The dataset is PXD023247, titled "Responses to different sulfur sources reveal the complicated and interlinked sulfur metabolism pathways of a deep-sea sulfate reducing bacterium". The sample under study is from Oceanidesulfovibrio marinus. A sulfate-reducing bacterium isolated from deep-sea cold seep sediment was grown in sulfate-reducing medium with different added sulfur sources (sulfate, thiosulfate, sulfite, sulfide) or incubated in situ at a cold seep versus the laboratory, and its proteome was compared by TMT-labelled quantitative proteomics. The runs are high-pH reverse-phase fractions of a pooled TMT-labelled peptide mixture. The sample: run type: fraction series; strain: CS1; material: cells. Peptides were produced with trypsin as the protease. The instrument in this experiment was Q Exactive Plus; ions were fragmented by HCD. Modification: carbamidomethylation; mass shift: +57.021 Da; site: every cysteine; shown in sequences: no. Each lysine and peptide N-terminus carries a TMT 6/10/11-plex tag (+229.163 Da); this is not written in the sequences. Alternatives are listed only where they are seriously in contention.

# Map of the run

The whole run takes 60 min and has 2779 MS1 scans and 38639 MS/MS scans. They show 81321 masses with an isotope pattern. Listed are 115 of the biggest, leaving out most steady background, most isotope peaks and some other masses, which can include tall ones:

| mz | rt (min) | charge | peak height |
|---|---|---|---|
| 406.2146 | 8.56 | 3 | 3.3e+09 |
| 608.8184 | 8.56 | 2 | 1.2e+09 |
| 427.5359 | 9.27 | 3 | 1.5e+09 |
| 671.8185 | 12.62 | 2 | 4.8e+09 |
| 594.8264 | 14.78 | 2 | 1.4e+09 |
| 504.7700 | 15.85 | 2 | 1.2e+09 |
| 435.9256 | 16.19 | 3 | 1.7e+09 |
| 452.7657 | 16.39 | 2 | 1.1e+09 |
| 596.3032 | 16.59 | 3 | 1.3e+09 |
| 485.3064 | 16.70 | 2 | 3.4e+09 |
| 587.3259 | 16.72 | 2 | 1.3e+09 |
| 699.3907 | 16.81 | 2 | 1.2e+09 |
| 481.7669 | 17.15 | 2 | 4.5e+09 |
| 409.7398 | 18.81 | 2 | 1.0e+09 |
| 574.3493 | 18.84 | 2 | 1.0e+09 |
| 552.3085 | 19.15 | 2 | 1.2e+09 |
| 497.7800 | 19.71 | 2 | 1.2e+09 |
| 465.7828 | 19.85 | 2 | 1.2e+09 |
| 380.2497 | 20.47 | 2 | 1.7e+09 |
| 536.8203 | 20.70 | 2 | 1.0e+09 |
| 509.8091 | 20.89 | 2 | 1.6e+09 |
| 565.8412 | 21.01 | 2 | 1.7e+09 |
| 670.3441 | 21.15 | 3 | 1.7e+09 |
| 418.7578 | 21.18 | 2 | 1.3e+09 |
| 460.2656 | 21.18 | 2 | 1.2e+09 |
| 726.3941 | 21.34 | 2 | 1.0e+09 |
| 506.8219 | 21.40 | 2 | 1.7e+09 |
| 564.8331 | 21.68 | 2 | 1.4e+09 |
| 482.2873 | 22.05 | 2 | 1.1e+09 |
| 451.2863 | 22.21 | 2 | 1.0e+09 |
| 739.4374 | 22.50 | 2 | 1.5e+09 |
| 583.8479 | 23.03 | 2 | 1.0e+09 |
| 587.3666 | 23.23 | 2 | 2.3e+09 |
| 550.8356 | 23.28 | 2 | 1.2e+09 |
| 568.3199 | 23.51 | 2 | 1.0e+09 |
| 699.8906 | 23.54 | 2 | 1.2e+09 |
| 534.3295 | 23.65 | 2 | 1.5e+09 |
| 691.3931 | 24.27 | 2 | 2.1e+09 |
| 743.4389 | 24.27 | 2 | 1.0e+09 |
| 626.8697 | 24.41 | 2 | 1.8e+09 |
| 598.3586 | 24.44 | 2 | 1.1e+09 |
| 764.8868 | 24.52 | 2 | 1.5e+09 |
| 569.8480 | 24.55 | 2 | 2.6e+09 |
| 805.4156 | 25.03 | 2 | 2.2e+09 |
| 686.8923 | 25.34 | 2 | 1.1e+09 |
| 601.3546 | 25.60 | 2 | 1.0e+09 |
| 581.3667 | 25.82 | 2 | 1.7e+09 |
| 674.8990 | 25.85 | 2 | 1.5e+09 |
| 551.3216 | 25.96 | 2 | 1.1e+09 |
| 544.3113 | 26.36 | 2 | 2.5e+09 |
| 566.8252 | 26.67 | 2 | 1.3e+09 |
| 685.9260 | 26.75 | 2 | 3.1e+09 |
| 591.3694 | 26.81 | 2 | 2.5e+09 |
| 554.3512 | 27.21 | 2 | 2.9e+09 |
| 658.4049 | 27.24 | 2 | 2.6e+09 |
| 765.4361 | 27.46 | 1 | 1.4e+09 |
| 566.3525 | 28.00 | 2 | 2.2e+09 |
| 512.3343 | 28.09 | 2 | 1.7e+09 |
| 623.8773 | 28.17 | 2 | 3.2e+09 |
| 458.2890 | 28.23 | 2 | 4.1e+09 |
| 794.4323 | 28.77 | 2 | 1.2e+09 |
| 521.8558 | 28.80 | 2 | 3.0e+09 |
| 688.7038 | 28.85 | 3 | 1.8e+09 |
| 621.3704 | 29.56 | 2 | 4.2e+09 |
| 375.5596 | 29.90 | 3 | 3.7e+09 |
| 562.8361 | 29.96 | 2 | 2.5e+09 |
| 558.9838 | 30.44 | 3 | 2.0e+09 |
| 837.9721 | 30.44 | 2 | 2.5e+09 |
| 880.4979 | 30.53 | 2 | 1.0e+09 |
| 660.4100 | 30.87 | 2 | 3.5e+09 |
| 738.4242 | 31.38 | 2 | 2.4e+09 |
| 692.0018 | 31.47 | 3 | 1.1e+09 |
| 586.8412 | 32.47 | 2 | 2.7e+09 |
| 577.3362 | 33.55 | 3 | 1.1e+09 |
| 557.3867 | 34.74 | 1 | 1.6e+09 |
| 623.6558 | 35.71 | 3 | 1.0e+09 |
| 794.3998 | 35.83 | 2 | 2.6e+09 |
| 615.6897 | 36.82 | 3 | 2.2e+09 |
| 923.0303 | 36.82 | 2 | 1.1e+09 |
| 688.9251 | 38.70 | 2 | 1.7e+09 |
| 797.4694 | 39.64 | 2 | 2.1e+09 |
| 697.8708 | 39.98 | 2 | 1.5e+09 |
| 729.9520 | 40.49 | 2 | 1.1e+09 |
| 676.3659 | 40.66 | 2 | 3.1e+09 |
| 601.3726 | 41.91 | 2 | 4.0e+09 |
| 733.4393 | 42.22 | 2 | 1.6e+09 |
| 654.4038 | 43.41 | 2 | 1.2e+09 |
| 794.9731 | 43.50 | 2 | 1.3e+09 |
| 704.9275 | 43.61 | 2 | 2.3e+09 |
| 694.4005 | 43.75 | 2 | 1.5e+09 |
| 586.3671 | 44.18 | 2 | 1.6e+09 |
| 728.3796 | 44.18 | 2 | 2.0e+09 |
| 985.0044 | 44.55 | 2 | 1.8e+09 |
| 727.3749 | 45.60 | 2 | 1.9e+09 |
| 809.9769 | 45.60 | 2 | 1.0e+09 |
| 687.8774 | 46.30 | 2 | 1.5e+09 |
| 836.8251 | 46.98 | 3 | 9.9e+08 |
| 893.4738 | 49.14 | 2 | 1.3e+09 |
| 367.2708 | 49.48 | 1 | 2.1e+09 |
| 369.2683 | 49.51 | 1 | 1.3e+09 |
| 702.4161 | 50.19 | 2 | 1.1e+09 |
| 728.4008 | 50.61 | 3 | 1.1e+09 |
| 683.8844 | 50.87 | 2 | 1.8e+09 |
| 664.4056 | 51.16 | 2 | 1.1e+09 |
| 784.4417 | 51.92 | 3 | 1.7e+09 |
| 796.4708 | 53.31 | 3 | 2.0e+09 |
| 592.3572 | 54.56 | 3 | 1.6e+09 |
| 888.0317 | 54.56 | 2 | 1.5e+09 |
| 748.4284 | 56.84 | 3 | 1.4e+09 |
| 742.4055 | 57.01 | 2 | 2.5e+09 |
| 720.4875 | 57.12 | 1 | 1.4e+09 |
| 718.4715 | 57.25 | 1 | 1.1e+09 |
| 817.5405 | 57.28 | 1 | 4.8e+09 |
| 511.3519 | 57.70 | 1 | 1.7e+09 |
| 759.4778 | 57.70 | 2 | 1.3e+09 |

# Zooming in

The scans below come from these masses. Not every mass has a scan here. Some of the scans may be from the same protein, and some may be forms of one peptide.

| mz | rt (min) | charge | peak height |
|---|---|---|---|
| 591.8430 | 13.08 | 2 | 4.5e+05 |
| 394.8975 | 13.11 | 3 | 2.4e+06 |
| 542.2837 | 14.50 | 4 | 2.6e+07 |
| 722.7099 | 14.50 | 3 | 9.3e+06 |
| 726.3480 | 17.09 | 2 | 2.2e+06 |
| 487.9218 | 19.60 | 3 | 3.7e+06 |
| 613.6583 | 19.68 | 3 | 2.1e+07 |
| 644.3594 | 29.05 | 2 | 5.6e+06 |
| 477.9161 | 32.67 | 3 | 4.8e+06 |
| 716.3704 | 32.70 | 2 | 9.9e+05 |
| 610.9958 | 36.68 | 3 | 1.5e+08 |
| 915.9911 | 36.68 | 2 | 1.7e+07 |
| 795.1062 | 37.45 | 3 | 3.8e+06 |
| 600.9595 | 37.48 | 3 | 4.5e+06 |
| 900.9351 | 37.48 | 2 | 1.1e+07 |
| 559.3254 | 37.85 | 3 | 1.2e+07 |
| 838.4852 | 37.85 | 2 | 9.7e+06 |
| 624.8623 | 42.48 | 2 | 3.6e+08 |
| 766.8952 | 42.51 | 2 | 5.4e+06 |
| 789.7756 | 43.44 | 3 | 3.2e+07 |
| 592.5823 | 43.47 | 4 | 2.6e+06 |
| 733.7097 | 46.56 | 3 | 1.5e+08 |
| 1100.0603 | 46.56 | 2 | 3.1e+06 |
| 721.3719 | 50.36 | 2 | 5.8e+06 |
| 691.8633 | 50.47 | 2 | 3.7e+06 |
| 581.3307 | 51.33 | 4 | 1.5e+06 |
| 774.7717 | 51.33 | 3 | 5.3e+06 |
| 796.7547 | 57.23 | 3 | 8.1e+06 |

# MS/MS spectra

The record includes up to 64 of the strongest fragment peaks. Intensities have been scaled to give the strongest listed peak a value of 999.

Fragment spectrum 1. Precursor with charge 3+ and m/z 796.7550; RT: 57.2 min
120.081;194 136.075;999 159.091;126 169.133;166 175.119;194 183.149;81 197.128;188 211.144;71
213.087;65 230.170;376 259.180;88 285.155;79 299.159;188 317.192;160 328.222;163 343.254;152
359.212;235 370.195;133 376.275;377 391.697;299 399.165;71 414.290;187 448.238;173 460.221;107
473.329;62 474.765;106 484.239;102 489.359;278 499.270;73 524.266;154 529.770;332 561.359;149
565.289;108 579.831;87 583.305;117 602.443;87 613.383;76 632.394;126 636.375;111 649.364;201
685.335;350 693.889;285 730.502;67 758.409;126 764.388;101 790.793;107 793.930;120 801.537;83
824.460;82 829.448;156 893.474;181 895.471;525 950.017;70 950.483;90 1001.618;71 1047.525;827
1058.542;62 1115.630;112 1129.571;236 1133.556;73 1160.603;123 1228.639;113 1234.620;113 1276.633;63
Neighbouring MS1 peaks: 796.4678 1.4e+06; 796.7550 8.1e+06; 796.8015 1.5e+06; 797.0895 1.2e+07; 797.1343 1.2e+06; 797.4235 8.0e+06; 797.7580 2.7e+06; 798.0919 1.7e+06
Putative peptide: GPDGEPLYAVIPWDVFVER
Match confidence: 0.99
Protein: Transcriptional regulator (DQK91_08735, A0A6P1ZJ02)
Identified fragments: 136.075 = imm Y, 1047.525 = y8, 895.471 = b7, 230.170 = whole tag, 685.335 = b5, 1129.571 = b9, 649.364 = y5, 175.119 = y1, 120.081 = imm F, 524.266 = y8^2, 159.091 = imm W, 1160.603 = y9, 1228.639 = b10, 764.388 = y6, 499.270 = b3, 399.165 = int(PWD), 1058.542 = b8

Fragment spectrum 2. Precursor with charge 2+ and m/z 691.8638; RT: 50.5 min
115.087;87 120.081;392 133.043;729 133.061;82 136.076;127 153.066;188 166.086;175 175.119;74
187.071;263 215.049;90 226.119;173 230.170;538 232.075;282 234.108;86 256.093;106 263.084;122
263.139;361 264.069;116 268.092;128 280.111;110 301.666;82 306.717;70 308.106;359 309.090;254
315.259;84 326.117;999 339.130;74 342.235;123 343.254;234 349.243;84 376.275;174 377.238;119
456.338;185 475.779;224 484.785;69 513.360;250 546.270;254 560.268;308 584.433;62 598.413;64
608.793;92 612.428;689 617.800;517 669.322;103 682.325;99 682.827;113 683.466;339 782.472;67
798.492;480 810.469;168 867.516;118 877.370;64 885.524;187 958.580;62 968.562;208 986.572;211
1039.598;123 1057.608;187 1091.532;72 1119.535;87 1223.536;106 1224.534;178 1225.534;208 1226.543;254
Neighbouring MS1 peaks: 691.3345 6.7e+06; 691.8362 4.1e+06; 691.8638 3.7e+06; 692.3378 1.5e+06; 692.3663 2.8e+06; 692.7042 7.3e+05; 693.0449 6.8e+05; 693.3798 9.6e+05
Putative peptide: ILGVADSTACF
Match confidence: 0.99
Protein: HTH gntR-type domain-containing protein (DQK91_07995, A0A6P1ZIK3)
Identified fragments: 326.117 = y2, 133.043 = imm C(cam), 612.428 = b4, 230.170 = whole tag, 798.492 = b6, 120.081 = imm F, 308.106 = y2-H2O, 683.466 = b5, 513.360 = b3, 343.254 = b1, 986.572 = b8, 968.562 = b8-H2O, 1057.608 = b9, 885.524 = b7, 456.338 = b2, 166.086 = y1, 1039.598 = b9-H2O, 867.516 = b7-H2O, 315.259 = a1, 584.433 = a4, 958.580 = a8

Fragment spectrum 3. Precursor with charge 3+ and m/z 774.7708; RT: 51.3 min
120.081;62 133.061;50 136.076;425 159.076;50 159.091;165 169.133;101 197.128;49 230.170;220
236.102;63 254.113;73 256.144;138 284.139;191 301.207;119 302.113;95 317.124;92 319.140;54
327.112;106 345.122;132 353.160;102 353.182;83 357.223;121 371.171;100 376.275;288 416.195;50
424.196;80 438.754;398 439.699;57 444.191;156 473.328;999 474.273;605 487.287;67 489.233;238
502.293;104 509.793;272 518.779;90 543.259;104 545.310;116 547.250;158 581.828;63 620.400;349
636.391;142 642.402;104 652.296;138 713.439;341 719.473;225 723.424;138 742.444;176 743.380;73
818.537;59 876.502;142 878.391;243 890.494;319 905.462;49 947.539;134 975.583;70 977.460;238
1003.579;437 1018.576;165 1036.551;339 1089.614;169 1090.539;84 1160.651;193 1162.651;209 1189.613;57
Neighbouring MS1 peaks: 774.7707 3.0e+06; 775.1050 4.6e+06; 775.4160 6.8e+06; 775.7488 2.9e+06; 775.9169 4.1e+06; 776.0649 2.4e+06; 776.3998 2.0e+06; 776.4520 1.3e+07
Putative peptide: AVIEAYAAAAPSCVVFPK
Match confidence: 0.99
Protein: DegT/DnrJ/EryC1/StrS family aminotransferase (E8L03_14870, A0ABX6NJ23)
Identified fragments: 473.328 = y2, 136.076 = imm Y, 620.400 = y3, 713.439 = b5, 376.275 = y1, 230.170 = whole tag, 1162.651 = y8, 1160.651 = b10, 1089.614 = b9, 1018.576 = b8, 444.191 = int(PSCV), 876.502 = b6, 947.539 = b7, 345.122 = int(PSC), 301.207 = b1, 327.112 = int(PSC-H2O), 642.402 = b4, 543.259 = int(PSCVV), 581.828 = y8^2, 120.081 = imm F, 818.537 = y5

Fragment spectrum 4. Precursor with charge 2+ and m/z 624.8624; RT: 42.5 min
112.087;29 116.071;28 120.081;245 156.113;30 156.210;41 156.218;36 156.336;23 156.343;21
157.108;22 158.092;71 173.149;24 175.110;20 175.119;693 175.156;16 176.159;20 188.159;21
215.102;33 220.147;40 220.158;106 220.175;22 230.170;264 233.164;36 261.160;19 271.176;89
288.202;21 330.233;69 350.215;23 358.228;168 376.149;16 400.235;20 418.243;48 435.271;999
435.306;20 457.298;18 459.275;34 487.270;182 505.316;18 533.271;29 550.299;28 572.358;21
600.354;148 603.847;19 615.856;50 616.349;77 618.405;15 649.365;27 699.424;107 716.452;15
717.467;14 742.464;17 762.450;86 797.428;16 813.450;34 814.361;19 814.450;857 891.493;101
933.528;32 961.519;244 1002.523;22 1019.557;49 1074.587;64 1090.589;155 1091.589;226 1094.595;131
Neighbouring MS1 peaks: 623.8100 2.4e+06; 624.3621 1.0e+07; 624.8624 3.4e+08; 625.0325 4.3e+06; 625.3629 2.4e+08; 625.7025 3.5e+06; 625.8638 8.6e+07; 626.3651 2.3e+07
Putative peptide: QELVDFIR
Match confidence: 0.99
Protein: DUF3574 domain-containing protein (E8L03_19990, A0ABX6NKC9)
Identified fragments: 435.271 = y3, 814.450 = b5, 175.119 = y1, 230.170 = whole tag, 120.081 = imm F, 961.519 = b6, 487.270 = b2, 358.228 = b1, 600.354 = b3, 699.424 = b4, 891.493 = y7, 271.176 = y2-NH3, 762.450 = y6, 616.349 = parent-NH3^2, 158.092 = y1-NH3, 330.233 = a1, 615.856 = parent-H2O^2, 418.243 = y3-NH3, 233.164 = int(FI-CO), 459.275 = a2, 215.102 = int(VD), 933.528 = a6, 533.271 = y4-NH3, 112.087 = imm R-NH3, 550.299 = y4, 649.365 = y5, 157.108 = y1-H2O, 288.202 = y2, 572.358 = a3, 261.160 = int(FI), 797.428 = b5-NH3

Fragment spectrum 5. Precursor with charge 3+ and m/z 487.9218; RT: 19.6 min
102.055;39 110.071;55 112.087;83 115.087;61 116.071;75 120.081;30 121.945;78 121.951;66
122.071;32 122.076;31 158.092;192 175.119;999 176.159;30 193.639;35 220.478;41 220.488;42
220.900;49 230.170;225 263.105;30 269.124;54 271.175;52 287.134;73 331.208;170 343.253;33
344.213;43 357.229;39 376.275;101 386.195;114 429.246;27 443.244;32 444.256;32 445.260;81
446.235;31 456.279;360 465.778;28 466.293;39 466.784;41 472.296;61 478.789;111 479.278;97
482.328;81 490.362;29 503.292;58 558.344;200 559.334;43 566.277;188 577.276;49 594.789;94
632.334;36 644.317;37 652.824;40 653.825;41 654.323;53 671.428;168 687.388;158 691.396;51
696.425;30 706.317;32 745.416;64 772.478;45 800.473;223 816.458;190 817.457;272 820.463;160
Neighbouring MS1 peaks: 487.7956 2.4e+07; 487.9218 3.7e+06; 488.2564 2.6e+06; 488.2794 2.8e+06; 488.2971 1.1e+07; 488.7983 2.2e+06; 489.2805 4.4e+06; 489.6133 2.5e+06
Putative peptide: RIPCEMDGVR
Match confidence: 0.99
Protein: Type I-E CRISPR-associated endoribonuclease Cas2 (E8L03_03355, A0ABX6NDZ6)
Identified fragments: 175.119 = y1, 230.170 = whole tag, 158.092 = y1-NH3, 566.277 = b7^2, 331.208 = y3, 594.789 = b8^2, 112.087 = imm R-NH3, 482.328 = b2-NH3, 577.276 = y5, 102.055 = imm E, 644.317 = b9^2, 193.639 = b1^2, 443.244 = b5^2, 706.317 = y6, 446.235 = y4

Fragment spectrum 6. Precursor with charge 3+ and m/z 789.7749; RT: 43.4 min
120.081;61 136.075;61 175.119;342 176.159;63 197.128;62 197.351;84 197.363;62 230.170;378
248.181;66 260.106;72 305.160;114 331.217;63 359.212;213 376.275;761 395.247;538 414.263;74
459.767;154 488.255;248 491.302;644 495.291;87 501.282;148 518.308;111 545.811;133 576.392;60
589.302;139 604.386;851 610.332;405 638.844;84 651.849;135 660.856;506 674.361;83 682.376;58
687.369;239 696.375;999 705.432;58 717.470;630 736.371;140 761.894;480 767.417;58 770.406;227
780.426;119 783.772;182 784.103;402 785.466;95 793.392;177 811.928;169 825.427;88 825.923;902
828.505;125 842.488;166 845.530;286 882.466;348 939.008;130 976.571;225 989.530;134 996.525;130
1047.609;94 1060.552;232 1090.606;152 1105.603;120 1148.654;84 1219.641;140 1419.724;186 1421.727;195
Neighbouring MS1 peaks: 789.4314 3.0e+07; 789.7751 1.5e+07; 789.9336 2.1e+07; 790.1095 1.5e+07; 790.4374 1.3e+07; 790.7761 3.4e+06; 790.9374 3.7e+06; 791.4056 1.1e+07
Putative peptide: SKDEATETAMQLLDK
Match confidence: 0.99
Protein: Peptide ABC transporter ATP-binding protein (DQK91_17570, A0A6P1ZFU4)
Identified fragments: 696.375 = b9^2, 825.923 = b11^2, 604.386 = y3, 376.275 = y1, 491.302 = y2, 717.470 = y4, 395.247 = b3^2, 660.856 = b8^2, 761.894 = b10^2, 610.332 = b7^2, 784.103 = parent-NH3^3, 230.170 = whole tag, 882.466 = b12^2, 845.530 = y5, 687.369 = b9-H2O^2, 976.571 = y6, 783.772 = parent-H2O^3, 459.767 = b4^2, 1090.606 = b6, 651.849 = b8-H2O^2, 545.811 = b6^2, 996.525 = b14^2, 939.008 = b13^2, 828.505 = y5-NH3, 1047.609 = y7, 495.291 = b5^2, 1148.654 = y8, 414.263 = y5-H2O^2, 260.106 = int(MQ)
Probable second peptide in the scan: EETFGPVAPVFR (2+, m/z 789.43): 175.119 = y1, 488.255 = b2, 518.308 = y4, 589.302 = b3, 736.371 = b4, 785.466 = y7, 793.392 = b5, 842.488 = y8, 1060.552 = b8, 1219.641 = y11

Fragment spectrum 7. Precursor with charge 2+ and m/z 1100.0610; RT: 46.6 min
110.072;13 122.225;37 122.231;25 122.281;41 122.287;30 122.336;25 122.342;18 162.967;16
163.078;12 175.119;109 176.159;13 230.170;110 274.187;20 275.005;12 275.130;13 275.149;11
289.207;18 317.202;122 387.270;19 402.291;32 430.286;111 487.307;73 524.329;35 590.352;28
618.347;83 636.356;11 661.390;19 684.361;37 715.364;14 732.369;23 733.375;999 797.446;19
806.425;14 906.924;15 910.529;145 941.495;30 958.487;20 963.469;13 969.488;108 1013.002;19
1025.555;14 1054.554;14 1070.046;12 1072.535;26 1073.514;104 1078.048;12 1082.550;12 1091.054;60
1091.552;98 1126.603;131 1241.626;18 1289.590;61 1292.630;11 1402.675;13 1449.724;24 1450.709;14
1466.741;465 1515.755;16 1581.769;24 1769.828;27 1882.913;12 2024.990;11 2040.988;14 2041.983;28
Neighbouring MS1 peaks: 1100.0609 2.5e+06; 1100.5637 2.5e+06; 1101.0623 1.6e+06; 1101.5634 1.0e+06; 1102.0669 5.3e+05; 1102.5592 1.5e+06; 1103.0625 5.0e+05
Putative peptide: SLGMDPQDTDLICHLVR
Match confidence: 0.99
Protein: HD family phosphohydrolase (DQK91_03820, A0A6P1ZL16)
Identified fragments: 733.375 = b5, 1466.741 = y12, 910.529 = y7, 1126.603 = y9, 317.202 = b1, 430.286 = b2, 230.170 = whole tag, 175.119 = y1, 1073.514 = b8, 1091.552 = parent-NH3^2, 618.347 = b4, 487.307 = b3, 1289.590 = b10, 1091.054 = parent-H2O^2, 684.361 = y5, 524.329 = y4, 402.291 = a2, 590.352 = a4, 1769.828 = y15, 1581.769 = y13, 1449.724 = y12-NH3, 958.487 = b7, 274.187 = y2, 387.270 = y3, 1013.002 = b16^2, 797.446 = y6, 289.207 = a1, 1241.626 = y10, 1515.755 = b12, 906.924 = b14^2, 715.364 = b5-H2O, 1025.555 = y8, 1402.675 = b11, 110.072 = imm H, 963.469 = b15^2, 1882.913 = y16, 2024.990 = b16

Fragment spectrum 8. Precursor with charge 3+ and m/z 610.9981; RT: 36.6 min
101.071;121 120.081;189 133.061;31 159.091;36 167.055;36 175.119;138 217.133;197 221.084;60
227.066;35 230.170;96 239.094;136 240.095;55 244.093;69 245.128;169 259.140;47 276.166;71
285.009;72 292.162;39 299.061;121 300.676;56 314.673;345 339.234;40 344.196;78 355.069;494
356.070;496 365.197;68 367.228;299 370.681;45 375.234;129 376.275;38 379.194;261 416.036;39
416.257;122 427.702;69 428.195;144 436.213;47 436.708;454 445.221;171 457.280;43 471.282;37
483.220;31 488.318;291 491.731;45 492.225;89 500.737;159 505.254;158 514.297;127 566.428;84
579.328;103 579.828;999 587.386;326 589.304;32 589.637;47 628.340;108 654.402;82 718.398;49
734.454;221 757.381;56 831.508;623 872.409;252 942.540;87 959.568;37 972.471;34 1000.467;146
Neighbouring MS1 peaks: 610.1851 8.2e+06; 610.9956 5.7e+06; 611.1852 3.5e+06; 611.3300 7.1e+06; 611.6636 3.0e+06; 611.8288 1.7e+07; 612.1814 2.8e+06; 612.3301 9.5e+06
Putative peptide: HFNEDQPFVLVTR
Match confidence: 0.99
Protein: DUF3574 domain-containing protein (E8L03_19990, A0ABX6NKC9)
Identified fragments: 831.508 = y7, 436.708 = b5^2, 314.673 = b3^2, 587.386 = y5, 367.228 = b1, 488.318 = y4, 379.194 = b4^2, 872.409 = b5, 734.454 = y6, 217.133 = int(PF-CO), 120.081 = imm F, 245.128 = int(PF), 500.737 = b6^2, 1000.467 = b6, 428.195 = b5-NH3^2, 175.119 = y1, 375.234 = y3, 514.297 = b2, 416.257 = y7^2, 101.071 = imm Q, 628.340 = b3, 230.170 = whole tag, 492.225 = b6-NH3^2, 942.540 = y8-NH3, 344.196 = int(PFV), 276.166 = y2, 427.702 = b5-H2O^2, 244.093 = int(NE), 757.381 = b4, 259.140 = y2-NH3, 370.681 = b4-NH3^2, 491.731 = b6-H2O^2, 457.280 = int(PFVL), 339.234 = a1, 959.568 = y8, 471.282 = y8-H2O^2, 972.471 = a6

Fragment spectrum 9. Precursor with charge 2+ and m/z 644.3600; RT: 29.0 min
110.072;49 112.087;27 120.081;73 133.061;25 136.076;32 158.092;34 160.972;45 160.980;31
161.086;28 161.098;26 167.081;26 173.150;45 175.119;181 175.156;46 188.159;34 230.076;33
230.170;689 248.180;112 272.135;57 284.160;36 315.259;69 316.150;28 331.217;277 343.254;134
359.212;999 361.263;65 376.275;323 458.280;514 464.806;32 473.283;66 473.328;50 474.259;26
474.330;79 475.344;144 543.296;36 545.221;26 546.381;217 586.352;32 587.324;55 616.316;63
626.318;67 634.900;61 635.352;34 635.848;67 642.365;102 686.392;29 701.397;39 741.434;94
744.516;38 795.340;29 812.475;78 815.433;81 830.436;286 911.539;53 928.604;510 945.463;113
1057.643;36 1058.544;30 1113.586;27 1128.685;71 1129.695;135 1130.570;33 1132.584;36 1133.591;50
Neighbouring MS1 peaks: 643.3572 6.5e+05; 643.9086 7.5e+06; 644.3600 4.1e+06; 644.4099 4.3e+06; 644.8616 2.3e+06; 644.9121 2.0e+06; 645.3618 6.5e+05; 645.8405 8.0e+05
Putative peptide: LN[Deamidated]EVELANR
Match confidence: 0.99
Protein: HTH gntR-type domain-containing protein (DQK91_07995, A0A6P1ZIK3)
Identified fragments: 230.170 = whole tag, 458.280 = b2, 830.436 = y7, 175.119 = y1, 343.254 = b1, 945.463 = y8, 815.433 = b5, 315.259 = a1, 635.848 = parent-NH3^2, 473.283 = y4, 272.135 = y2-NH3, 587.324 = b3, 701.397 = y6, 635.352 = parent-H2O^2, 158.092 = y1-NH3, 686.392 = b4, 112.087 = imm R-NH3

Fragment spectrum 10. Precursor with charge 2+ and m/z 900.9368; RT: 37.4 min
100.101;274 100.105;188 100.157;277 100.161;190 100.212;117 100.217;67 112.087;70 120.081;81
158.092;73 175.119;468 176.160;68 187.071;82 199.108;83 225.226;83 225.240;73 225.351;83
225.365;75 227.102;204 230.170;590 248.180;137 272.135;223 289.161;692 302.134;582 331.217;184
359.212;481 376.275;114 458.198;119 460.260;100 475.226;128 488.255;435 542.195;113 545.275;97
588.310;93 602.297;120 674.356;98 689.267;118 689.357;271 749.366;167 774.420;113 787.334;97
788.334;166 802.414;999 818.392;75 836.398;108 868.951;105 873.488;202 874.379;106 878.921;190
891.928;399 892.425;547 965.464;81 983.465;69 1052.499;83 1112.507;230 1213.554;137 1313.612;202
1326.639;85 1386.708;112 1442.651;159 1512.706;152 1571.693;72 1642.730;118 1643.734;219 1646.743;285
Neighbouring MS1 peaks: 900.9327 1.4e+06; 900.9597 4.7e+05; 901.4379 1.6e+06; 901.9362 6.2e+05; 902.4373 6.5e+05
Putative peptide: EEGGFSFETLGENR
Match confidence: 0.99
Protein: Type I-E CRISPR-associated endoribonuclease Cas2 (E8L03_03355, A0ABX6NDZ6)
Identified fragments: 289.161 = y2, 230.170 = whole tag, 892.425 = parent-NH3^2, 359.212 = b1, 175.119 = y1, 488.255 = b2, 891.928 = parent-H2O^2, 689.357 = y6, 1112.507 = b8, 272.135 = y2-NH3, 1313.612 = y12, 331.217 = a1, 749.366 = b5, 1442.651 = y13, 1512.706 = b12, 1213.554 = b9, 475.226 = y4, 602.297 = b4, 458.198 = y4-NH3, 836.398 = b6, 460.260 = a2, 545.275 = b3, 588.310 = y5, 1326.639 = b10, 1052.499 = y9, 187.071 = int(EG), 120.081 = imm F, 965.464 = y8, 818.392 = y7, 158.092 = y1-NH3, 112.087 = imm R-NH3, 983.465 = b7

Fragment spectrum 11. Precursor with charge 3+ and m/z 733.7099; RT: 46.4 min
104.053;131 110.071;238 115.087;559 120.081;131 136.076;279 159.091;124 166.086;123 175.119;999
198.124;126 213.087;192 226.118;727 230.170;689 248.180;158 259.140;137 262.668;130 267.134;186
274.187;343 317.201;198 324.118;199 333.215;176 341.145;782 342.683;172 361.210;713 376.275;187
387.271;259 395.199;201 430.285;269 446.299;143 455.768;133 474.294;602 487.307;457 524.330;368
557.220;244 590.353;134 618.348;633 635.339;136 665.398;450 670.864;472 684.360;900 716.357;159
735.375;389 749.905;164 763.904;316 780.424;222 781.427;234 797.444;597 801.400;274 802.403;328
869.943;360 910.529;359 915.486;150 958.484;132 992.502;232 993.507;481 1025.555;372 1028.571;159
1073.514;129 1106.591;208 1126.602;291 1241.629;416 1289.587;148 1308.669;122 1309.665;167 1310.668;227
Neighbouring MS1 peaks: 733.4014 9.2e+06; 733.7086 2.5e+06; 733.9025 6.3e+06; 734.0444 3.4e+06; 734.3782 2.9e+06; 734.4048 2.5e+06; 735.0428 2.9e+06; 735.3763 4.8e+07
The same neutral mass as scan 7, in a different charge state and at about the same time. Shared peaks include that scan's y3, y4, y5, y6, y7, y8, y9 and y10.
Putative peptide: SLGMDPQDTDLICHLVR
Match confidence: 0.99
Protein: HD family phosphohydrolase (DQK91_03820, A0A6P1ZL16)
Identified fragments: 175.119 = y1, 684.360 = y5, 341.145 = int(DPQ), 226.118 = int(PQ), 230.170 = whole tag, 618.348 = b4, 797.444 = y6, 487.307 = b3, 1241.629 = y10, 1025.555 = y8, 524.330 = y4, 910.529 = y7, 274.187 = y2, 1126.602 = y9, 430.285 = b2, 387.271 = y3, 557.220 = int(PQDTD), 110.071 = imm H, 780.424 = y6-NH3, 317.201 = b1, 213.087 = int(DP), 342.683 = y5^2, 1289.587 = b10, 590.353 = a4, 455.768 = y7^2, 958.484 = b7, 104.053 = imm M, 262.668 = y4^2, 1073.514 = b8, 198.124 = int(PQ-CO)

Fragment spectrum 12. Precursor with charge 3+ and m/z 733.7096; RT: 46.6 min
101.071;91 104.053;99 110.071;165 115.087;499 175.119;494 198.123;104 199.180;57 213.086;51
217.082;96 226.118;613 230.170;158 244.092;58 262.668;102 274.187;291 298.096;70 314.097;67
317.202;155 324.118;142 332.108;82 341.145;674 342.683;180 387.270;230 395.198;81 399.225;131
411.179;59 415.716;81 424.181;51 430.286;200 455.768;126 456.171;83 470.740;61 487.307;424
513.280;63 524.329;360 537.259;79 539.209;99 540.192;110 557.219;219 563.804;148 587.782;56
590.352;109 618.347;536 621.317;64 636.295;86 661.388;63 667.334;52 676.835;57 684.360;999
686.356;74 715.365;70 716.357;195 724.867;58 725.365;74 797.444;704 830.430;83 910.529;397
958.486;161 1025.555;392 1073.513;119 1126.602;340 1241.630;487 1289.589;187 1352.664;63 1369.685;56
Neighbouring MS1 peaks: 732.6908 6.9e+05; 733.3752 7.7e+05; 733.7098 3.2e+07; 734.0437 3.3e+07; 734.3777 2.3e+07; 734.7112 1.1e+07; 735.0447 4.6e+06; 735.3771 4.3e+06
The same neutral mass as scan 7, in a different charge state and at about the same time. Shared peaks include that scan's y3, y4, y5, y6, y7, y8, y9 and y10.
Putative peptide: SLGMDPQDTDLICHLVR
Match confidence: 0.99
Protein: HD family phosphohydrolase (DQK91_03820, A0A6P1ZL16)
Identified fragments: 684.360 = y5, 797.444 = y6, 341.145 = int(DPQ), 226.118 = int(PQ), 618.347 = b4, 175.119 = y1, 1241.630 = y10, 487.307 = b3, 910.529 = y7, 1025.555 = y8, 524.329 = y4, 1126.602 = y9, 274.187 = y2, 387.270 = y3, 557.219 = int(PQDTD), 430.286 = b2, 1289.589 = b10, 342.683 = y5^2, 110.071 = imm H, 958.486 = b7, 230.170 = whole tag, 317.202 = b1, 563.804 = y9^2, 399.225 = y6^2, 455.768 = y7^2, 1073.513 = b8, 590.352 = a4, 198.123 = int(PQ-CO), 262.668 = y4^2, 104.053 = imm M, 217.082 = int(DT), 101.071 = imm Q, 456.171 = int(DPQD), 830.430 = b6, 332.108 = int(DTD), 725.365 = y12-NH3^2, 715.365 = b5-H2O, 298.096 = int(CH), 314.097 = int(DTD-H2O), 621.317 = y10^2, 513.280 = y8^2, 1352.664 = y11-NH3, 411.179 = int(ICH), 724.867 = y12-H2O^2, 244.092 = int(QD), 676.835 = y11-NH3^2, 1369.685 = y11, 667.334 = y5-NH3, 213.086 = int(DP)

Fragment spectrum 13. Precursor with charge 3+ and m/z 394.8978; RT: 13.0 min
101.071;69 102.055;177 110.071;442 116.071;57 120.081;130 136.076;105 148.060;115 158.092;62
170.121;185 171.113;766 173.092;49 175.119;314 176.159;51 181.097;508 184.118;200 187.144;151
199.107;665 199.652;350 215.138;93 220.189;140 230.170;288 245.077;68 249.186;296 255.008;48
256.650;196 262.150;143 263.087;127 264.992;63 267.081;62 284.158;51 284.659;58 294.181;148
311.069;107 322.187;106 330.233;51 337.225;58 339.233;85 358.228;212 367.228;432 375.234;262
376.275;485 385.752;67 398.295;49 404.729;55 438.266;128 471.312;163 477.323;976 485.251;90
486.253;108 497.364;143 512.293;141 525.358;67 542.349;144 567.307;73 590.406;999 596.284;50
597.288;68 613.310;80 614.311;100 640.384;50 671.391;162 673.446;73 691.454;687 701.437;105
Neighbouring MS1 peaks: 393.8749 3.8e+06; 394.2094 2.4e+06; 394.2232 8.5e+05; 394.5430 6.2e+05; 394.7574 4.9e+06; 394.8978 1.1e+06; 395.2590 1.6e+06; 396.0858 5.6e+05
Putative peptide: QLAEHISR
Match confidence: 0.99
Protein: HTH gntR-type domain-containing protein (DQK91_07995, A0A6P1ZIK3)
Identified fragments: 110.071 = imm H, 175.119 = y1, 230.170 = whole tag, 375.234 = y3, 358.228 = b1, 256.650 = y4^2, 102.055 = imm E, 471.312 = b2, 671.391 = b4, 542.349 = b3, 262.150 = y2, 512.293 = y4, 101.071 = imm Q, 158.092 = y1-NH3, 404.729 = b5^2, 330.233 = a1

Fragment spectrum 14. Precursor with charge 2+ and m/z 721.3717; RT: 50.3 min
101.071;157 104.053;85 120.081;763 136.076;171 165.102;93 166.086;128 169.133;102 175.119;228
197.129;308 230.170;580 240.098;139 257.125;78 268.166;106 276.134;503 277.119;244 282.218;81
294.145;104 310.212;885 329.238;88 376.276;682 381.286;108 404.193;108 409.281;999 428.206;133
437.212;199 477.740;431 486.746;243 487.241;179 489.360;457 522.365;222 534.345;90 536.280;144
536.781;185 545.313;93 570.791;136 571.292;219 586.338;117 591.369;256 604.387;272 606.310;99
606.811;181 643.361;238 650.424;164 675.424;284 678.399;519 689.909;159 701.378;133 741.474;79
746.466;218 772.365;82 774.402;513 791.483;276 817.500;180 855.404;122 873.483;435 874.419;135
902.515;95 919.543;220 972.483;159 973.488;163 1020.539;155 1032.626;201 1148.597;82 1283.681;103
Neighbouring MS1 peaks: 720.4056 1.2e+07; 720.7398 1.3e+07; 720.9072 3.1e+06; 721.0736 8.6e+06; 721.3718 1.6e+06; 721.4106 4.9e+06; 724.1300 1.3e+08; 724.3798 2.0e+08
Putative peptide: QEVGMVFQQF
Match confidence: 0.95
Protein: Peptide ABC transporter ATP-binding protein (DQK91_17570, A0A6P1ZFU4)
Identified fragments: 120.081 = imm F, 230.170 = whole tag, 774.402 = b5, 276.134 = y2-H2O, 277.119 = y2-NH3, 643.361 = b4, 101.071 = imm Q, 1020.539 = b7, 166.086 = y1, 586.338 = b3, 404.193 = y3-H2O, 294.145 = y2, 104.053 = imm M, 1148.597 = b8

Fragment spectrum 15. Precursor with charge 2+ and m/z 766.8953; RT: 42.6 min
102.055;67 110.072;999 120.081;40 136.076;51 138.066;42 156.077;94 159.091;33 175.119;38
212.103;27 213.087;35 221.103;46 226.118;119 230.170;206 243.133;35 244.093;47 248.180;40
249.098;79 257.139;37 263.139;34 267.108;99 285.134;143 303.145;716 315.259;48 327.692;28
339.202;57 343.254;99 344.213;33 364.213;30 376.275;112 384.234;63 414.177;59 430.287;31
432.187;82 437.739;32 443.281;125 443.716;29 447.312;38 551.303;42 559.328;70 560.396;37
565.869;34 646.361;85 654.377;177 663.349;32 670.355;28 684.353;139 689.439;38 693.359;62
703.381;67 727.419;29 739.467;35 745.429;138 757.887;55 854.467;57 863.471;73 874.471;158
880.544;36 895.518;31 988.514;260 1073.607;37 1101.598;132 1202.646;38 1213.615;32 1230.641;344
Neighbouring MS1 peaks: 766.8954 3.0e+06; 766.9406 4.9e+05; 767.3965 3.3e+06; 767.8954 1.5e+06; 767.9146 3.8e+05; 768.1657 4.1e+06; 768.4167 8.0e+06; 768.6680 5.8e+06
Putative peptide: LSESVENLEHF
Match confidence: 0.99
Protein: HTH gntR-type domain-containing protein (DQK91_07995, A0A6P1ZIK3)
Identified fragments: 110.072 = imm H, 303.145 = y2, 1230.641 = b9, 988.514 = b7, 230.170 = whole tag, 874.471 = b6, 285.134 = y2-H2O, 684.353 = b10^2, 745.429 = b5, 1101.598 = b8, 267.108 = int(EH), 343.254 = b1, 646.361 = b4, 432.187 = y3, 249.098 = int(EH-H2O), 559.328 = b3, 102.055 = imm E, 414.177 = y3-H2O, 757.887 = parent-H2O^2, 315.259 = a1, 244.093 = int(EN), 120.081 = imm F, 1202.646 = a9, 1073.607 = a8, 243.133 = int(LE), 1213.615 = b9-NH3, 430.287 = b2, 727.419 = b5-H2O

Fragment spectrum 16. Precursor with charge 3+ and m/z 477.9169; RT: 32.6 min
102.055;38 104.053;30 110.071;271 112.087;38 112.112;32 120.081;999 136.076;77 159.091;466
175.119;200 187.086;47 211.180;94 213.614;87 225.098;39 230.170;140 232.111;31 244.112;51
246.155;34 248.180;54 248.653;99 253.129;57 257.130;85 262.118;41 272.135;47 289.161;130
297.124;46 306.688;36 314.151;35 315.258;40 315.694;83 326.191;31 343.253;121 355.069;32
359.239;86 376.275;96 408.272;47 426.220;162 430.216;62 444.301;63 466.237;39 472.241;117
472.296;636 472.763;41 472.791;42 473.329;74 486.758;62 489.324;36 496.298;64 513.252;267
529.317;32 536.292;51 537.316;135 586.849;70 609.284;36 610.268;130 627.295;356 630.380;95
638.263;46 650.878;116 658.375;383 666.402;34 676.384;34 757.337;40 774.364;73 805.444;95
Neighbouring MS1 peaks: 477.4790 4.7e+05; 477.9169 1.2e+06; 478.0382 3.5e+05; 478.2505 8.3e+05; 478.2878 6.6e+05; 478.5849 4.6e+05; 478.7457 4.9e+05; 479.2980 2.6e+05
Putative peptide: LEWFNSHNR
Match confidence: 0.99
Protein: N-acetyltransferase (DQK91_17395, A0A6P1ZCP2)
Identified fragments: 120.081 = imm F, 472.296 = b2, 159.091 = imm W, 658.375 = b3, 627.295 = y5, 110.071 = imm H, 513.252 = y4, 175.119 = y1, 426.220 = y3, 230.170 = whole tag, 289.161 = y2, 610.268 = y5-NH3, 343.253 = b1, 472.241 = parent-NH3^3, 805.444 = b4, 630.380 = a3, 213.614 = y3^2, 257.130 = y4^2, 774.364 = y6, 444.301 = a2, 272.135 = y2-NH3, 262.118 = int(FN), 315.258 = a1, 757.337 = y6-NH3, 225.098 = int(SH), 102.055 = imm E, 112.087 = imm R-NH3, 609.284 = y5-H2O, 314.151 = y5^2

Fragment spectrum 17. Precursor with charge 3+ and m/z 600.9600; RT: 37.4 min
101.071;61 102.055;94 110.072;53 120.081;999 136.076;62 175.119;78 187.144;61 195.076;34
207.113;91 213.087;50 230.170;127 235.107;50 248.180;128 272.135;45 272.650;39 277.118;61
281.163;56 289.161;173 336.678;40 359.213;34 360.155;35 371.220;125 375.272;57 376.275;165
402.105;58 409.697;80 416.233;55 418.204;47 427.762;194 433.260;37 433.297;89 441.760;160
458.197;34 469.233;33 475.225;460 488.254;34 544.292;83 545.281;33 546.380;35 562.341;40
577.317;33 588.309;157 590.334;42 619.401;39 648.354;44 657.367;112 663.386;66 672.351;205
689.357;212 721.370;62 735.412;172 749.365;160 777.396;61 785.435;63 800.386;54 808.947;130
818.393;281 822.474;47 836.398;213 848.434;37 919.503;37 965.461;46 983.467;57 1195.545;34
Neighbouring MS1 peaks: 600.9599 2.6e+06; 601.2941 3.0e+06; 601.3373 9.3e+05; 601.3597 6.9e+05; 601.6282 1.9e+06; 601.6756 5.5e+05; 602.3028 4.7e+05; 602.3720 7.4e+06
The same neutral mass as scan 10, at another charge and at about the same time. Shared peaks include that scan's b7, y1, y2, y4, y5, y6, y7 and y8.
Putative peptide: EEGGFSFETLGENR
Match confidence: 0.99
Protein: Type I-E CRISPR-associated endoribonuclease Cas2 (E8L03_03355, A0ABX6NDZ6)
Identified fragments: 120.081 = imm F, 475.225 = y4, 818.393 = y7, 836.398 = b6, 689.357 = y6, 289.161 = y2, 749.365 = b5, 588.309 = y5, 230.170 = whole tag, 102.055 = imm E, 207.113 = int(FS-CO), 175.119 = y1, 721.370 = a5, 277.118 = int(FE), 983.467 = b7, 800.386 = y7-H2O, 235.107 = int(FS), 418.204 = y3, 965.461 = y8, 272.135 = y2-NH3, 488.254 = b2, 1195.545 = b9-H2O, 458.197 = y4-NH3, 359.213 = b1, 545.281 = b3

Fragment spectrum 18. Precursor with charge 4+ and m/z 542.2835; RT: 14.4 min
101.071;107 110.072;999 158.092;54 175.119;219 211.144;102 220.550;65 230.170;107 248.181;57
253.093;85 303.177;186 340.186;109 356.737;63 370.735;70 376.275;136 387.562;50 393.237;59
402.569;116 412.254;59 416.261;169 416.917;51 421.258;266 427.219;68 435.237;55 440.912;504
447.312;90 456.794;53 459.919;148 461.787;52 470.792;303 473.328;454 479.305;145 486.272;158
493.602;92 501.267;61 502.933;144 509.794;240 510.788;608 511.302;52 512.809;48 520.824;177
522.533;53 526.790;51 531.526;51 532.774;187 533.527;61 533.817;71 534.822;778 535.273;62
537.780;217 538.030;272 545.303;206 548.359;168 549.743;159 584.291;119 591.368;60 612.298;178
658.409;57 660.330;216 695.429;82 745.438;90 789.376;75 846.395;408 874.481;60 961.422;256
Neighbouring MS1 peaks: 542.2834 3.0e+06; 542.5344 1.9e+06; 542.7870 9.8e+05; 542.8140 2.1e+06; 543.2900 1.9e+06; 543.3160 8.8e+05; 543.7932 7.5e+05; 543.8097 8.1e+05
Putative peptide: RGTPVTVQHDGEDELGAR
Match confidence: 0.99
Protein: Uncharacterized protein (DQK91_09930, A0A6P1ZKA5)
Identified fragments: 110.072 = imm H, 534.822 = b8^2, 440.912 = b10^3, 846.395 = y8, 470.792 = b7^2, 538.030 = parent-NH3^4, 421.258 = b6^2, 961.422 = y9, 175.119 = y1, 537.780 = parent-H2O^4, 660.330 = y6, 545.303 = y5, 303.177 = y3, 416.261 = y4, 549.743 = y10^2, 459.919 = b11^3, 502.933 = b12^3, 584.291 = b14^3, 402.569 = b9^3, 101.071 = imm Q, 230.170 = whole tag, 253.093 = int(HD), 789.376 = y7, 370.735 = b5^2, 412.254 = b6-H2O^2, 158.092 = y1-NH3, 461.787 = b7-H2O^2

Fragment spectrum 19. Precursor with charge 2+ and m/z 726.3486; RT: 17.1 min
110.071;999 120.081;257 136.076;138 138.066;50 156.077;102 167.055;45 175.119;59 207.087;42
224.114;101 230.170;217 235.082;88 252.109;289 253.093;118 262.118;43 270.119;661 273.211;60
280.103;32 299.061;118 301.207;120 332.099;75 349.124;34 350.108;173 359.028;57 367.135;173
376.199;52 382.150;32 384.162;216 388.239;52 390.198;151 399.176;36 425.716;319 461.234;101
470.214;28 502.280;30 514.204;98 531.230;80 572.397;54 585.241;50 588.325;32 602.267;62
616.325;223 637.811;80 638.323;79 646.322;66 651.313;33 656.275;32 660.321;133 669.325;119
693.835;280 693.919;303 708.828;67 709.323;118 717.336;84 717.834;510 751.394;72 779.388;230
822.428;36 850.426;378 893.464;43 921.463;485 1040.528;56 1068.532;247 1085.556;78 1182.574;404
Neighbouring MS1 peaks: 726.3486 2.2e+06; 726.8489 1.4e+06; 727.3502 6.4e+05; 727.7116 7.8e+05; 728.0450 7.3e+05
Putative peptide: ASGGNYAAFNHN
Match confidence: 0.99
Protein: HD family phosphohydrolase (DQK91_03820, A0A6P1ZL16)
Identified fragments: 110.071 = imm H, 270.119 = y2, 717.834 = parent-NH3^2, 921.463 = b8, 1182.574 = b10, 850.426 = b7, 252.109 = y2-H2O, 120.081 = imm F, 1068.532 = b9, 779.388 = b6, 616.325 = b5, 230.170 = whole tag, 384.162 = y3, 367.135 = y3-NH3, 136.076 = imm Y, 660.321 = b11^2, 301.207 = b1, 253.093 = y2-NH3, 514.204 = y4-NH3, 717.336 = parent-H2O^2, 531.230 = y4, 751.394 = a6, 602.267 = y5, 273.211 = a1, 388.239 = b2, 585.241 = y5-NH3, 262.118 = int(FN), 893.464 = a8, 822.428 = a7, 399.176 = int(FNH), 651.313 = b11-H2O^2, 588.325 = a5, 656.275 = y6-NH3, 502.280 = b4, 470.214 = int(AFNH)

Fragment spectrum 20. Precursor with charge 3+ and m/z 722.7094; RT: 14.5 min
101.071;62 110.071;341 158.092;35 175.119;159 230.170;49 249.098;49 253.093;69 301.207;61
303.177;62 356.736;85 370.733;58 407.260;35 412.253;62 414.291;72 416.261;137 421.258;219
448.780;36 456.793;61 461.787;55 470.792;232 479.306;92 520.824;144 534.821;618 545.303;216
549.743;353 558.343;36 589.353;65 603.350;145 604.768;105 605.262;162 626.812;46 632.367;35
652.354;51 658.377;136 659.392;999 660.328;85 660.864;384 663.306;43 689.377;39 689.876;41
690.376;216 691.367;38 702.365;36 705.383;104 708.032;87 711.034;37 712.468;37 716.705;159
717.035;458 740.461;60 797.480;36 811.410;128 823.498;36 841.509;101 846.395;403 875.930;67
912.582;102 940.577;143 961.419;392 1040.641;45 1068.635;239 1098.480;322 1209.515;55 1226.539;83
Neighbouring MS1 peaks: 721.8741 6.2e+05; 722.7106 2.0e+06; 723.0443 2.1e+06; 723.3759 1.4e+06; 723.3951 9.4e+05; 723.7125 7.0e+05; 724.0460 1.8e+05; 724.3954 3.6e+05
The same neutral mass as scan 18, at another charge and at about the same time. Shared peaks include that scan's y1, y3, y4, y5, y6, y8, y9 and y10^2.
Putative peptide: RGTPVTVQHDGEDELGAR
Match confidence: 0.99
Protein: Uncharacterized protein (DQK91_09930, A0A6P1ZKA5)
Identified fragments: 534.821 = b8^2, 717.035 = parent-NH3^3, 846.395 = y8, 961.419 = y9, 660.864 = b10^2, 549.743 = y10^2, 110.071 = imm H, 1098.480 = y10, 1068.635 = b8, 470.792 = b7^2, 421.258 = b6^2, 545.303 = y5, 605.262 = y11-NH3^2, 716.705 = parent-H2O^3, 175.119 = y1, 603.350 = b9^2, 940.577 = b7, 416.261 = y4, 811.410 = b13^2, 604.768 = y11-H2O^2, 912.582 = a7, 841.509 = b6, 660.328 = y6, 1226.539 = y11, 253.093 = int(HD), 875.930 = b14^2, 412.253 = b6-H2O^2, 101.071 = imm Q, 303.177 = y3, 740.461 = b5, 370.733 = b5^2, 461.787 = b7-H2O^2, 1209.515 = y11-NH3, 652.354 = b10-NH3^2, 230.170 = whole tag, 1040.641 = a8, 663.306 = y12^2, 689.876 = b11^2 13C, 689.377 = b11^2, 712.468 = a5, 823.498 = b6-H2O, 158.092 = y1-NH3

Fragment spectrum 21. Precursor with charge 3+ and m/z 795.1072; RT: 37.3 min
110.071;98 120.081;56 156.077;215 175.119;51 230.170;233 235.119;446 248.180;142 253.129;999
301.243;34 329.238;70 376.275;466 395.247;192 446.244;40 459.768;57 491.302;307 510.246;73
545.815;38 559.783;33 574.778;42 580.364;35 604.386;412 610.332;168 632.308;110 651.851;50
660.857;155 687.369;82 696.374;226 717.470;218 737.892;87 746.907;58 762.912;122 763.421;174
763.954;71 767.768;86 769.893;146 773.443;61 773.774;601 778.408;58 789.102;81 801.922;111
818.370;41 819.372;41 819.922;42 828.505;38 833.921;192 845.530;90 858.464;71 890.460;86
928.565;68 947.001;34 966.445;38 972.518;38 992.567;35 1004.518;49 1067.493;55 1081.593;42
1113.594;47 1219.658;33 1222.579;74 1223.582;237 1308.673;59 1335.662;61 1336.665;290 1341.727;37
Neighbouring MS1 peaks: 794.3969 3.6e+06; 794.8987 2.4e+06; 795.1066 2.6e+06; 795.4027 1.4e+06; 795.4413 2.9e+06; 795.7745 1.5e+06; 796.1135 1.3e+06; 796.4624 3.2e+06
Relative to scan 6, this peptide measures about 16.00 Da heavier. The peaks in common include that scan's b7^2, b8^2, b9^2, y1, y2, y3, y4 and y5. Shifted by that mass, divided by the ion's charge: scan 6's b10^2 to 769.893, b11^2 to 833.921, b12^2 to 890.460, b13^2 to 947.001, b14^2 to 1004.518.
Putative peptide: SKDEATETAM[Oxidation]QLLDK
Match confidence: 0.99
Protein: Peptide ABC transporter ATP-binding protein (DQK91_17570, A0A6P1ZFU4)
Identified fragments: 773.774 = parent-CH4SO^3, 376.275 = y1, 604.386 = y3, 491.302 = y2, 230.170 = whole tag, 696.374 = b9^2, 717.470 = y4, 395.247 = b3^2, 833.921 = b11^2, 610.332 = b7^2, 660.857 = b8^2, 769.893 = b10^2, 845.530 = y5, 890.460 = b12^2, 687.369 = b9-H2O^2, 789.102 = parent-H2O^3, 928.565 = y6-CH4SO, 459.768 = b4^2, 651.851 = b8-H2O^2, 1004.518 = b14^2, 545.815 = b6^2, 828.505 = y5-NH3, 992.567 = y6, 947.001 = b13^2, 1219.658 = b7

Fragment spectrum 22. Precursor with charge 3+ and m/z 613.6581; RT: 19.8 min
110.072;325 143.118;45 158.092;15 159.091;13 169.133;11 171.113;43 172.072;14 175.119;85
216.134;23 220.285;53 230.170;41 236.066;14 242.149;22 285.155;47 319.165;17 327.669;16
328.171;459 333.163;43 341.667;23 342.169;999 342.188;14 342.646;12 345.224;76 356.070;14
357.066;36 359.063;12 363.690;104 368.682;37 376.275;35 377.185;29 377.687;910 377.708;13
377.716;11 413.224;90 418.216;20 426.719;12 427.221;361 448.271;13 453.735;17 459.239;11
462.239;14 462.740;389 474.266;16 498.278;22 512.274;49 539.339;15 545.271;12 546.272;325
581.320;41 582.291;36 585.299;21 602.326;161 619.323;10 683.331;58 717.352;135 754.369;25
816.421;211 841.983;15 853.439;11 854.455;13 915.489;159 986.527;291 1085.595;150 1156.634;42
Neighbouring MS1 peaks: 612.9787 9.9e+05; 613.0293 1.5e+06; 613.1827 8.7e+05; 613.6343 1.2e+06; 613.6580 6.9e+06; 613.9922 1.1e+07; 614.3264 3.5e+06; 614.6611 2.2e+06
Putative peptide: SNDHAVAVVDQEGIR
Match confidence: 0.99
Protein: HD family phosphohydrolase (DQK91_03820, A0A6P1ZL16)
Identified fragments: 342.169 = b4^2, 377.687 = b5^2, 462.740 = b7^2, 427.221 = b6^2, 110.072 = imm H, 546.272 = b3, 986.527 = y9, 816.421 = y7, 602.326 = y5, 915.489 = y8, 1085.595 = y10, 717.352 = y6, 175.119 = y1, 345.224 = y3, 683.331 = b4, 512.274 = b8^2, 143.118 = int(AV-CO), 171.113 = int(AV), 333.163 = b4-H2O^2, 1156.634 = y11, 230.170 = whole tag, 368.682 = b5-H2O^2, 754.369 = b5, 242.149 = int(AVA), 585.299 = y5-NH3, 418.216 = b6-H2O^2, 453.735 = b7-H2O^2, 474.266 = y4, 158.092 = y1-NH3, 853.439 = b6, 619.323 = b10^2

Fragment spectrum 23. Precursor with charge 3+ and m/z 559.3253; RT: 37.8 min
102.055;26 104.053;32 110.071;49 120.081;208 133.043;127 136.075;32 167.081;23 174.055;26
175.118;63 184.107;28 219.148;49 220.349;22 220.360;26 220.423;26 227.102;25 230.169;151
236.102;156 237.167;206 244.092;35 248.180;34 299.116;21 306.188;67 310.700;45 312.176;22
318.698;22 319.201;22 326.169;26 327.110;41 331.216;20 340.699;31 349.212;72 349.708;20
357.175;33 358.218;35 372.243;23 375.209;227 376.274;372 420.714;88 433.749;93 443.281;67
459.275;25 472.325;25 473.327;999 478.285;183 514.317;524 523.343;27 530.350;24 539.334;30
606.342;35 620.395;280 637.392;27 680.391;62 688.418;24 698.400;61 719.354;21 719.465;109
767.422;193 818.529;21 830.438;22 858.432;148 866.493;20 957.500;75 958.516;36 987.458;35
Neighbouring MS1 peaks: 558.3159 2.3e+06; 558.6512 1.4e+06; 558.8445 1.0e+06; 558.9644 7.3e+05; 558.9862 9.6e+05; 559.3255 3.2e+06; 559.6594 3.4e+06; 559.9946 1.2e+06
Against scan 3, this peptide measures about 646.34 Da lighter. Shared peaks include scan 3's y1, y2, y3 and y5. Shifted by that mass: that scan's b8 to 372.243 (b2 here), b9 to 443.281 (b3 here), b10 to 514.317 (b4 here).
Putative peptide: AAAAPSCVVFPK
Match confidence: 0.99
Protein: DegT/DnrJ/EryC1/StrS family aminotransferase (E8L03_14870, A0ABX6NJ23)
Identified fragments: 473.327 = y2, 514.317 = b4, 376.274 = y1, 620.395 = y3, 120.081 = imm F, 237.167 = y2^2, 230.169 = whole tag, 858.432 = b7, 133.043 = imm C(cam), 719.465 = y4, 957.500 = b8, 443.281 = b3, 680.391 = b6-H2O, 698.400 = b6, 310.700 = y3^2, 372.243 = b2, 830.438 = a7, 818.529 = y5

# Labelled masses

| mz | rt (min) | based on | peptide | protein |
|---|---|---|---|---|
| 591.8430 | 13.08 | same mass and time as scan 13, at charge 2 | QLAEHISR | HTH gntR-type domain-containing protein (A0A6P1ZIK3) |
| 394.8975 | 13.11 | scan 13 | QLAEHISR | HTH gntR-type domain-containing protein (A0A6P1ZIK3) |
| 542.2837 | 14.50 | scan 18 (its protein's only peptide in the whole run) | RGTPVTVQHDGEDELGAR | Uncharacterized protein (A0A6P1ZKA5) (rests on one peptide) |
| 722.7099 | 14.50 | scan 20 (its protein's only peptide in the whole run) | RGTPVTVQHDGEDELGAR | Uncharacterized protein (A0A6P1ZKA5) (rests on one peptide) |
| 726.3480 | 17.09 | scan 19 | ASGGNYAAFNHN | HD family phosphohydrolase (A0A6P1ZL16) |
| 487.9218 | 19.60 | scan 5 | RIPCEMDGVR | Type I-E CRISPR-associated endoribonuclease Cas2 (A0ABX6NDZ6) |
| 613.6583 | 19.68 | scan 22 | SNDHAVAVVDQEGIR | HD family phosphohydrolase (A0A6P1ZL16) |
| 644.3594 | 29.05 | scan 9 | LN[Deamidated]EVELANR | HTH gntR-type domain-containing protein (A0A6P1ZIK3) |
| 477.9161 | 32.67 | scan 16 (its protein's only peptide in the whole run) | LEWFNSHNR | N-acetyltransferase (A0A6P1ZCP2) (rests on one peptide) |
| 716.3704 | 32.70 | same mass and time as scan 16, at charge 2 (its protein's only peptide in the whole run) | LEWFNSHNR | N-acetyltransferase (A0A6P1ZCP2) (rests on one peptide) |
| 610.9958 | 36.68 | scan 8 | HFNEDQPFVLVTR | DUF3574 domain-containing protein (A0ABX6NKC9) |
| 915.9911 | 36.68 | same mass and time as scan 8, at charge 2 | HFNEDQPFVLVTR | DUF3574 domain-containing protein (A0ABX6NKC9) |
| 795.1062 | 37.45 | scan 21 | SKDEATETAM[Oxidation]QLLDK | Peptide ABC transporter ATP-binding protein (A0A6P1ZFU4) |
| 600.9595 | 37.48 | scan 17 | EEGGFSFETLGENR | Type I-E CRISPR-associated endoribonuclease Cas2 (A0ABX6NDZ6) |
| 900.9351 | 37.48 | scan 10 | EEGGFSFETLGENR | Type I-E CRISPR-associated endoribonuclease Cas2 (A0ABX6NDZ6) |
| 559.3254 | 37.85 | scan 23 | AAAAPSCVVFPK | DegT/DnrJ/EryC1/StrS family aminotransferase (A0ABX6NJ23) |
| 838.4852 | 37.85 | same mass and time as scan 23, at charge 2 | AAAAPSCVVFPK | DegT/DnrJ/EryC1/StrS family aminotransferase (A0ABX6NJ23) |
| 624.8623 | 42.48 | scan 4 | QELVDFIR | DUF3574 domain-containing protein (A0ABX6NKC9) |
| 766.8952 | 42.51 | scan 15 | LSESVENLEHF | HTH gntR-type domain-containing protein (A0A6P1ZIK3) |
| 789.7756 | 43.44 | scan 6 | SKDEATETAMQLLDK | Peptide ABC transporter ATP-binding protein (A0A6P1ZFU4) |
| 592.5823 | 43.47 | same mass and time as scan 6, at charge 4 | SKDEATETAMQLLDK | Peptide ABC transporter ATP-binding protein (A0A6P1ZFU4) |
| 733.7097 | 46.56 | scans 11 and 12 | SLGMDPQDTDLICHLVR | HD family phosphohydrolase (A0A6P1ZL16) |
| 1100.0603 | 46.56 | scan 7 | SLGMDPQDTDLICHLVR | HD family phosphohydrolase (A0A6P1ZL16) |
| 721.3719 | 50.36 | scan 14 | QEVGMVFQQF | Peptide ABC transporter ATP-binding protein (A0A6P1ZFU4) |
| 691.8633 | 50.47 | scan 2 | ILGVADSTACF | HTH gntR-type domain-containing protein (A0A6P1ZIK3) |
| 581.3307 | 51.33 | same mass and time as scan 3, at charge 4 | AVIEAYAAAAPSCVVFPK | DegT/DnrJ/EryC1/StrS family aminotransferase (A0ABX6NJ23) |
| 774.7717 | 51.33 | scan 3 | AVIEAYAAAAPSCVVFPK | DegT/DnrJ/EryC1/StrS family aminotransferase (A0ABX6NJ23) |
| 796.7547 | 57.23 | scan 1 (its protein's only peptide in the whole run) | GPDGEPLYAVIPWDVFVER | Transcriptional regulator (A0A6P1ZJ02) (rests on one peptide) |

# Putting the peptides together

- Scans 2, 9, 13 and 15: 4 peptides of HTH gntR-type domain-containing protein (DQK91_07995, A0A6P1ZIK3). These scans cover residues 7-17, 33-41, 109-119 and 201-208 of its 217 residues.
- Scans 3 and 23: 2 peptides of DegT/DnrJ/EryC1/StrS family aminotransferase (E8L03_14870, A0ABX6NJ23). These scans cover residues 260-277 of its 369 residues.
- Scans 4 and 8: 2 peptides of DUF3574 domain-containing protein (E8L03_19990, A0ABX6NKC9). These scans cover residues 122-129 and 131-143 of its 149 residues.
- Scans 5, 10 and 17: 2 peptides of Type I-E CRISPR-associated endoribonuclease Cas2 (E8L03_03355, A0ABX6NDZ6). These scans cover residues 62-85 of its 109 residues.
- Scans 6, 14 and 21: 2 peptides of Peptide ABC transporter ATP-binding protein (DQK91_17570, A0A6P1ZFU4). These scans cover residues 106-115 and 138-152 of its 269 residues.
- Scans 7, 11, 12, 19 and 22: 3 peptides of HD family phosphohydrolase (DQK91_03820, A0A6P1ZL16). These scans cover residues 67-81, 307-323 and 359-370 of its 439 residues.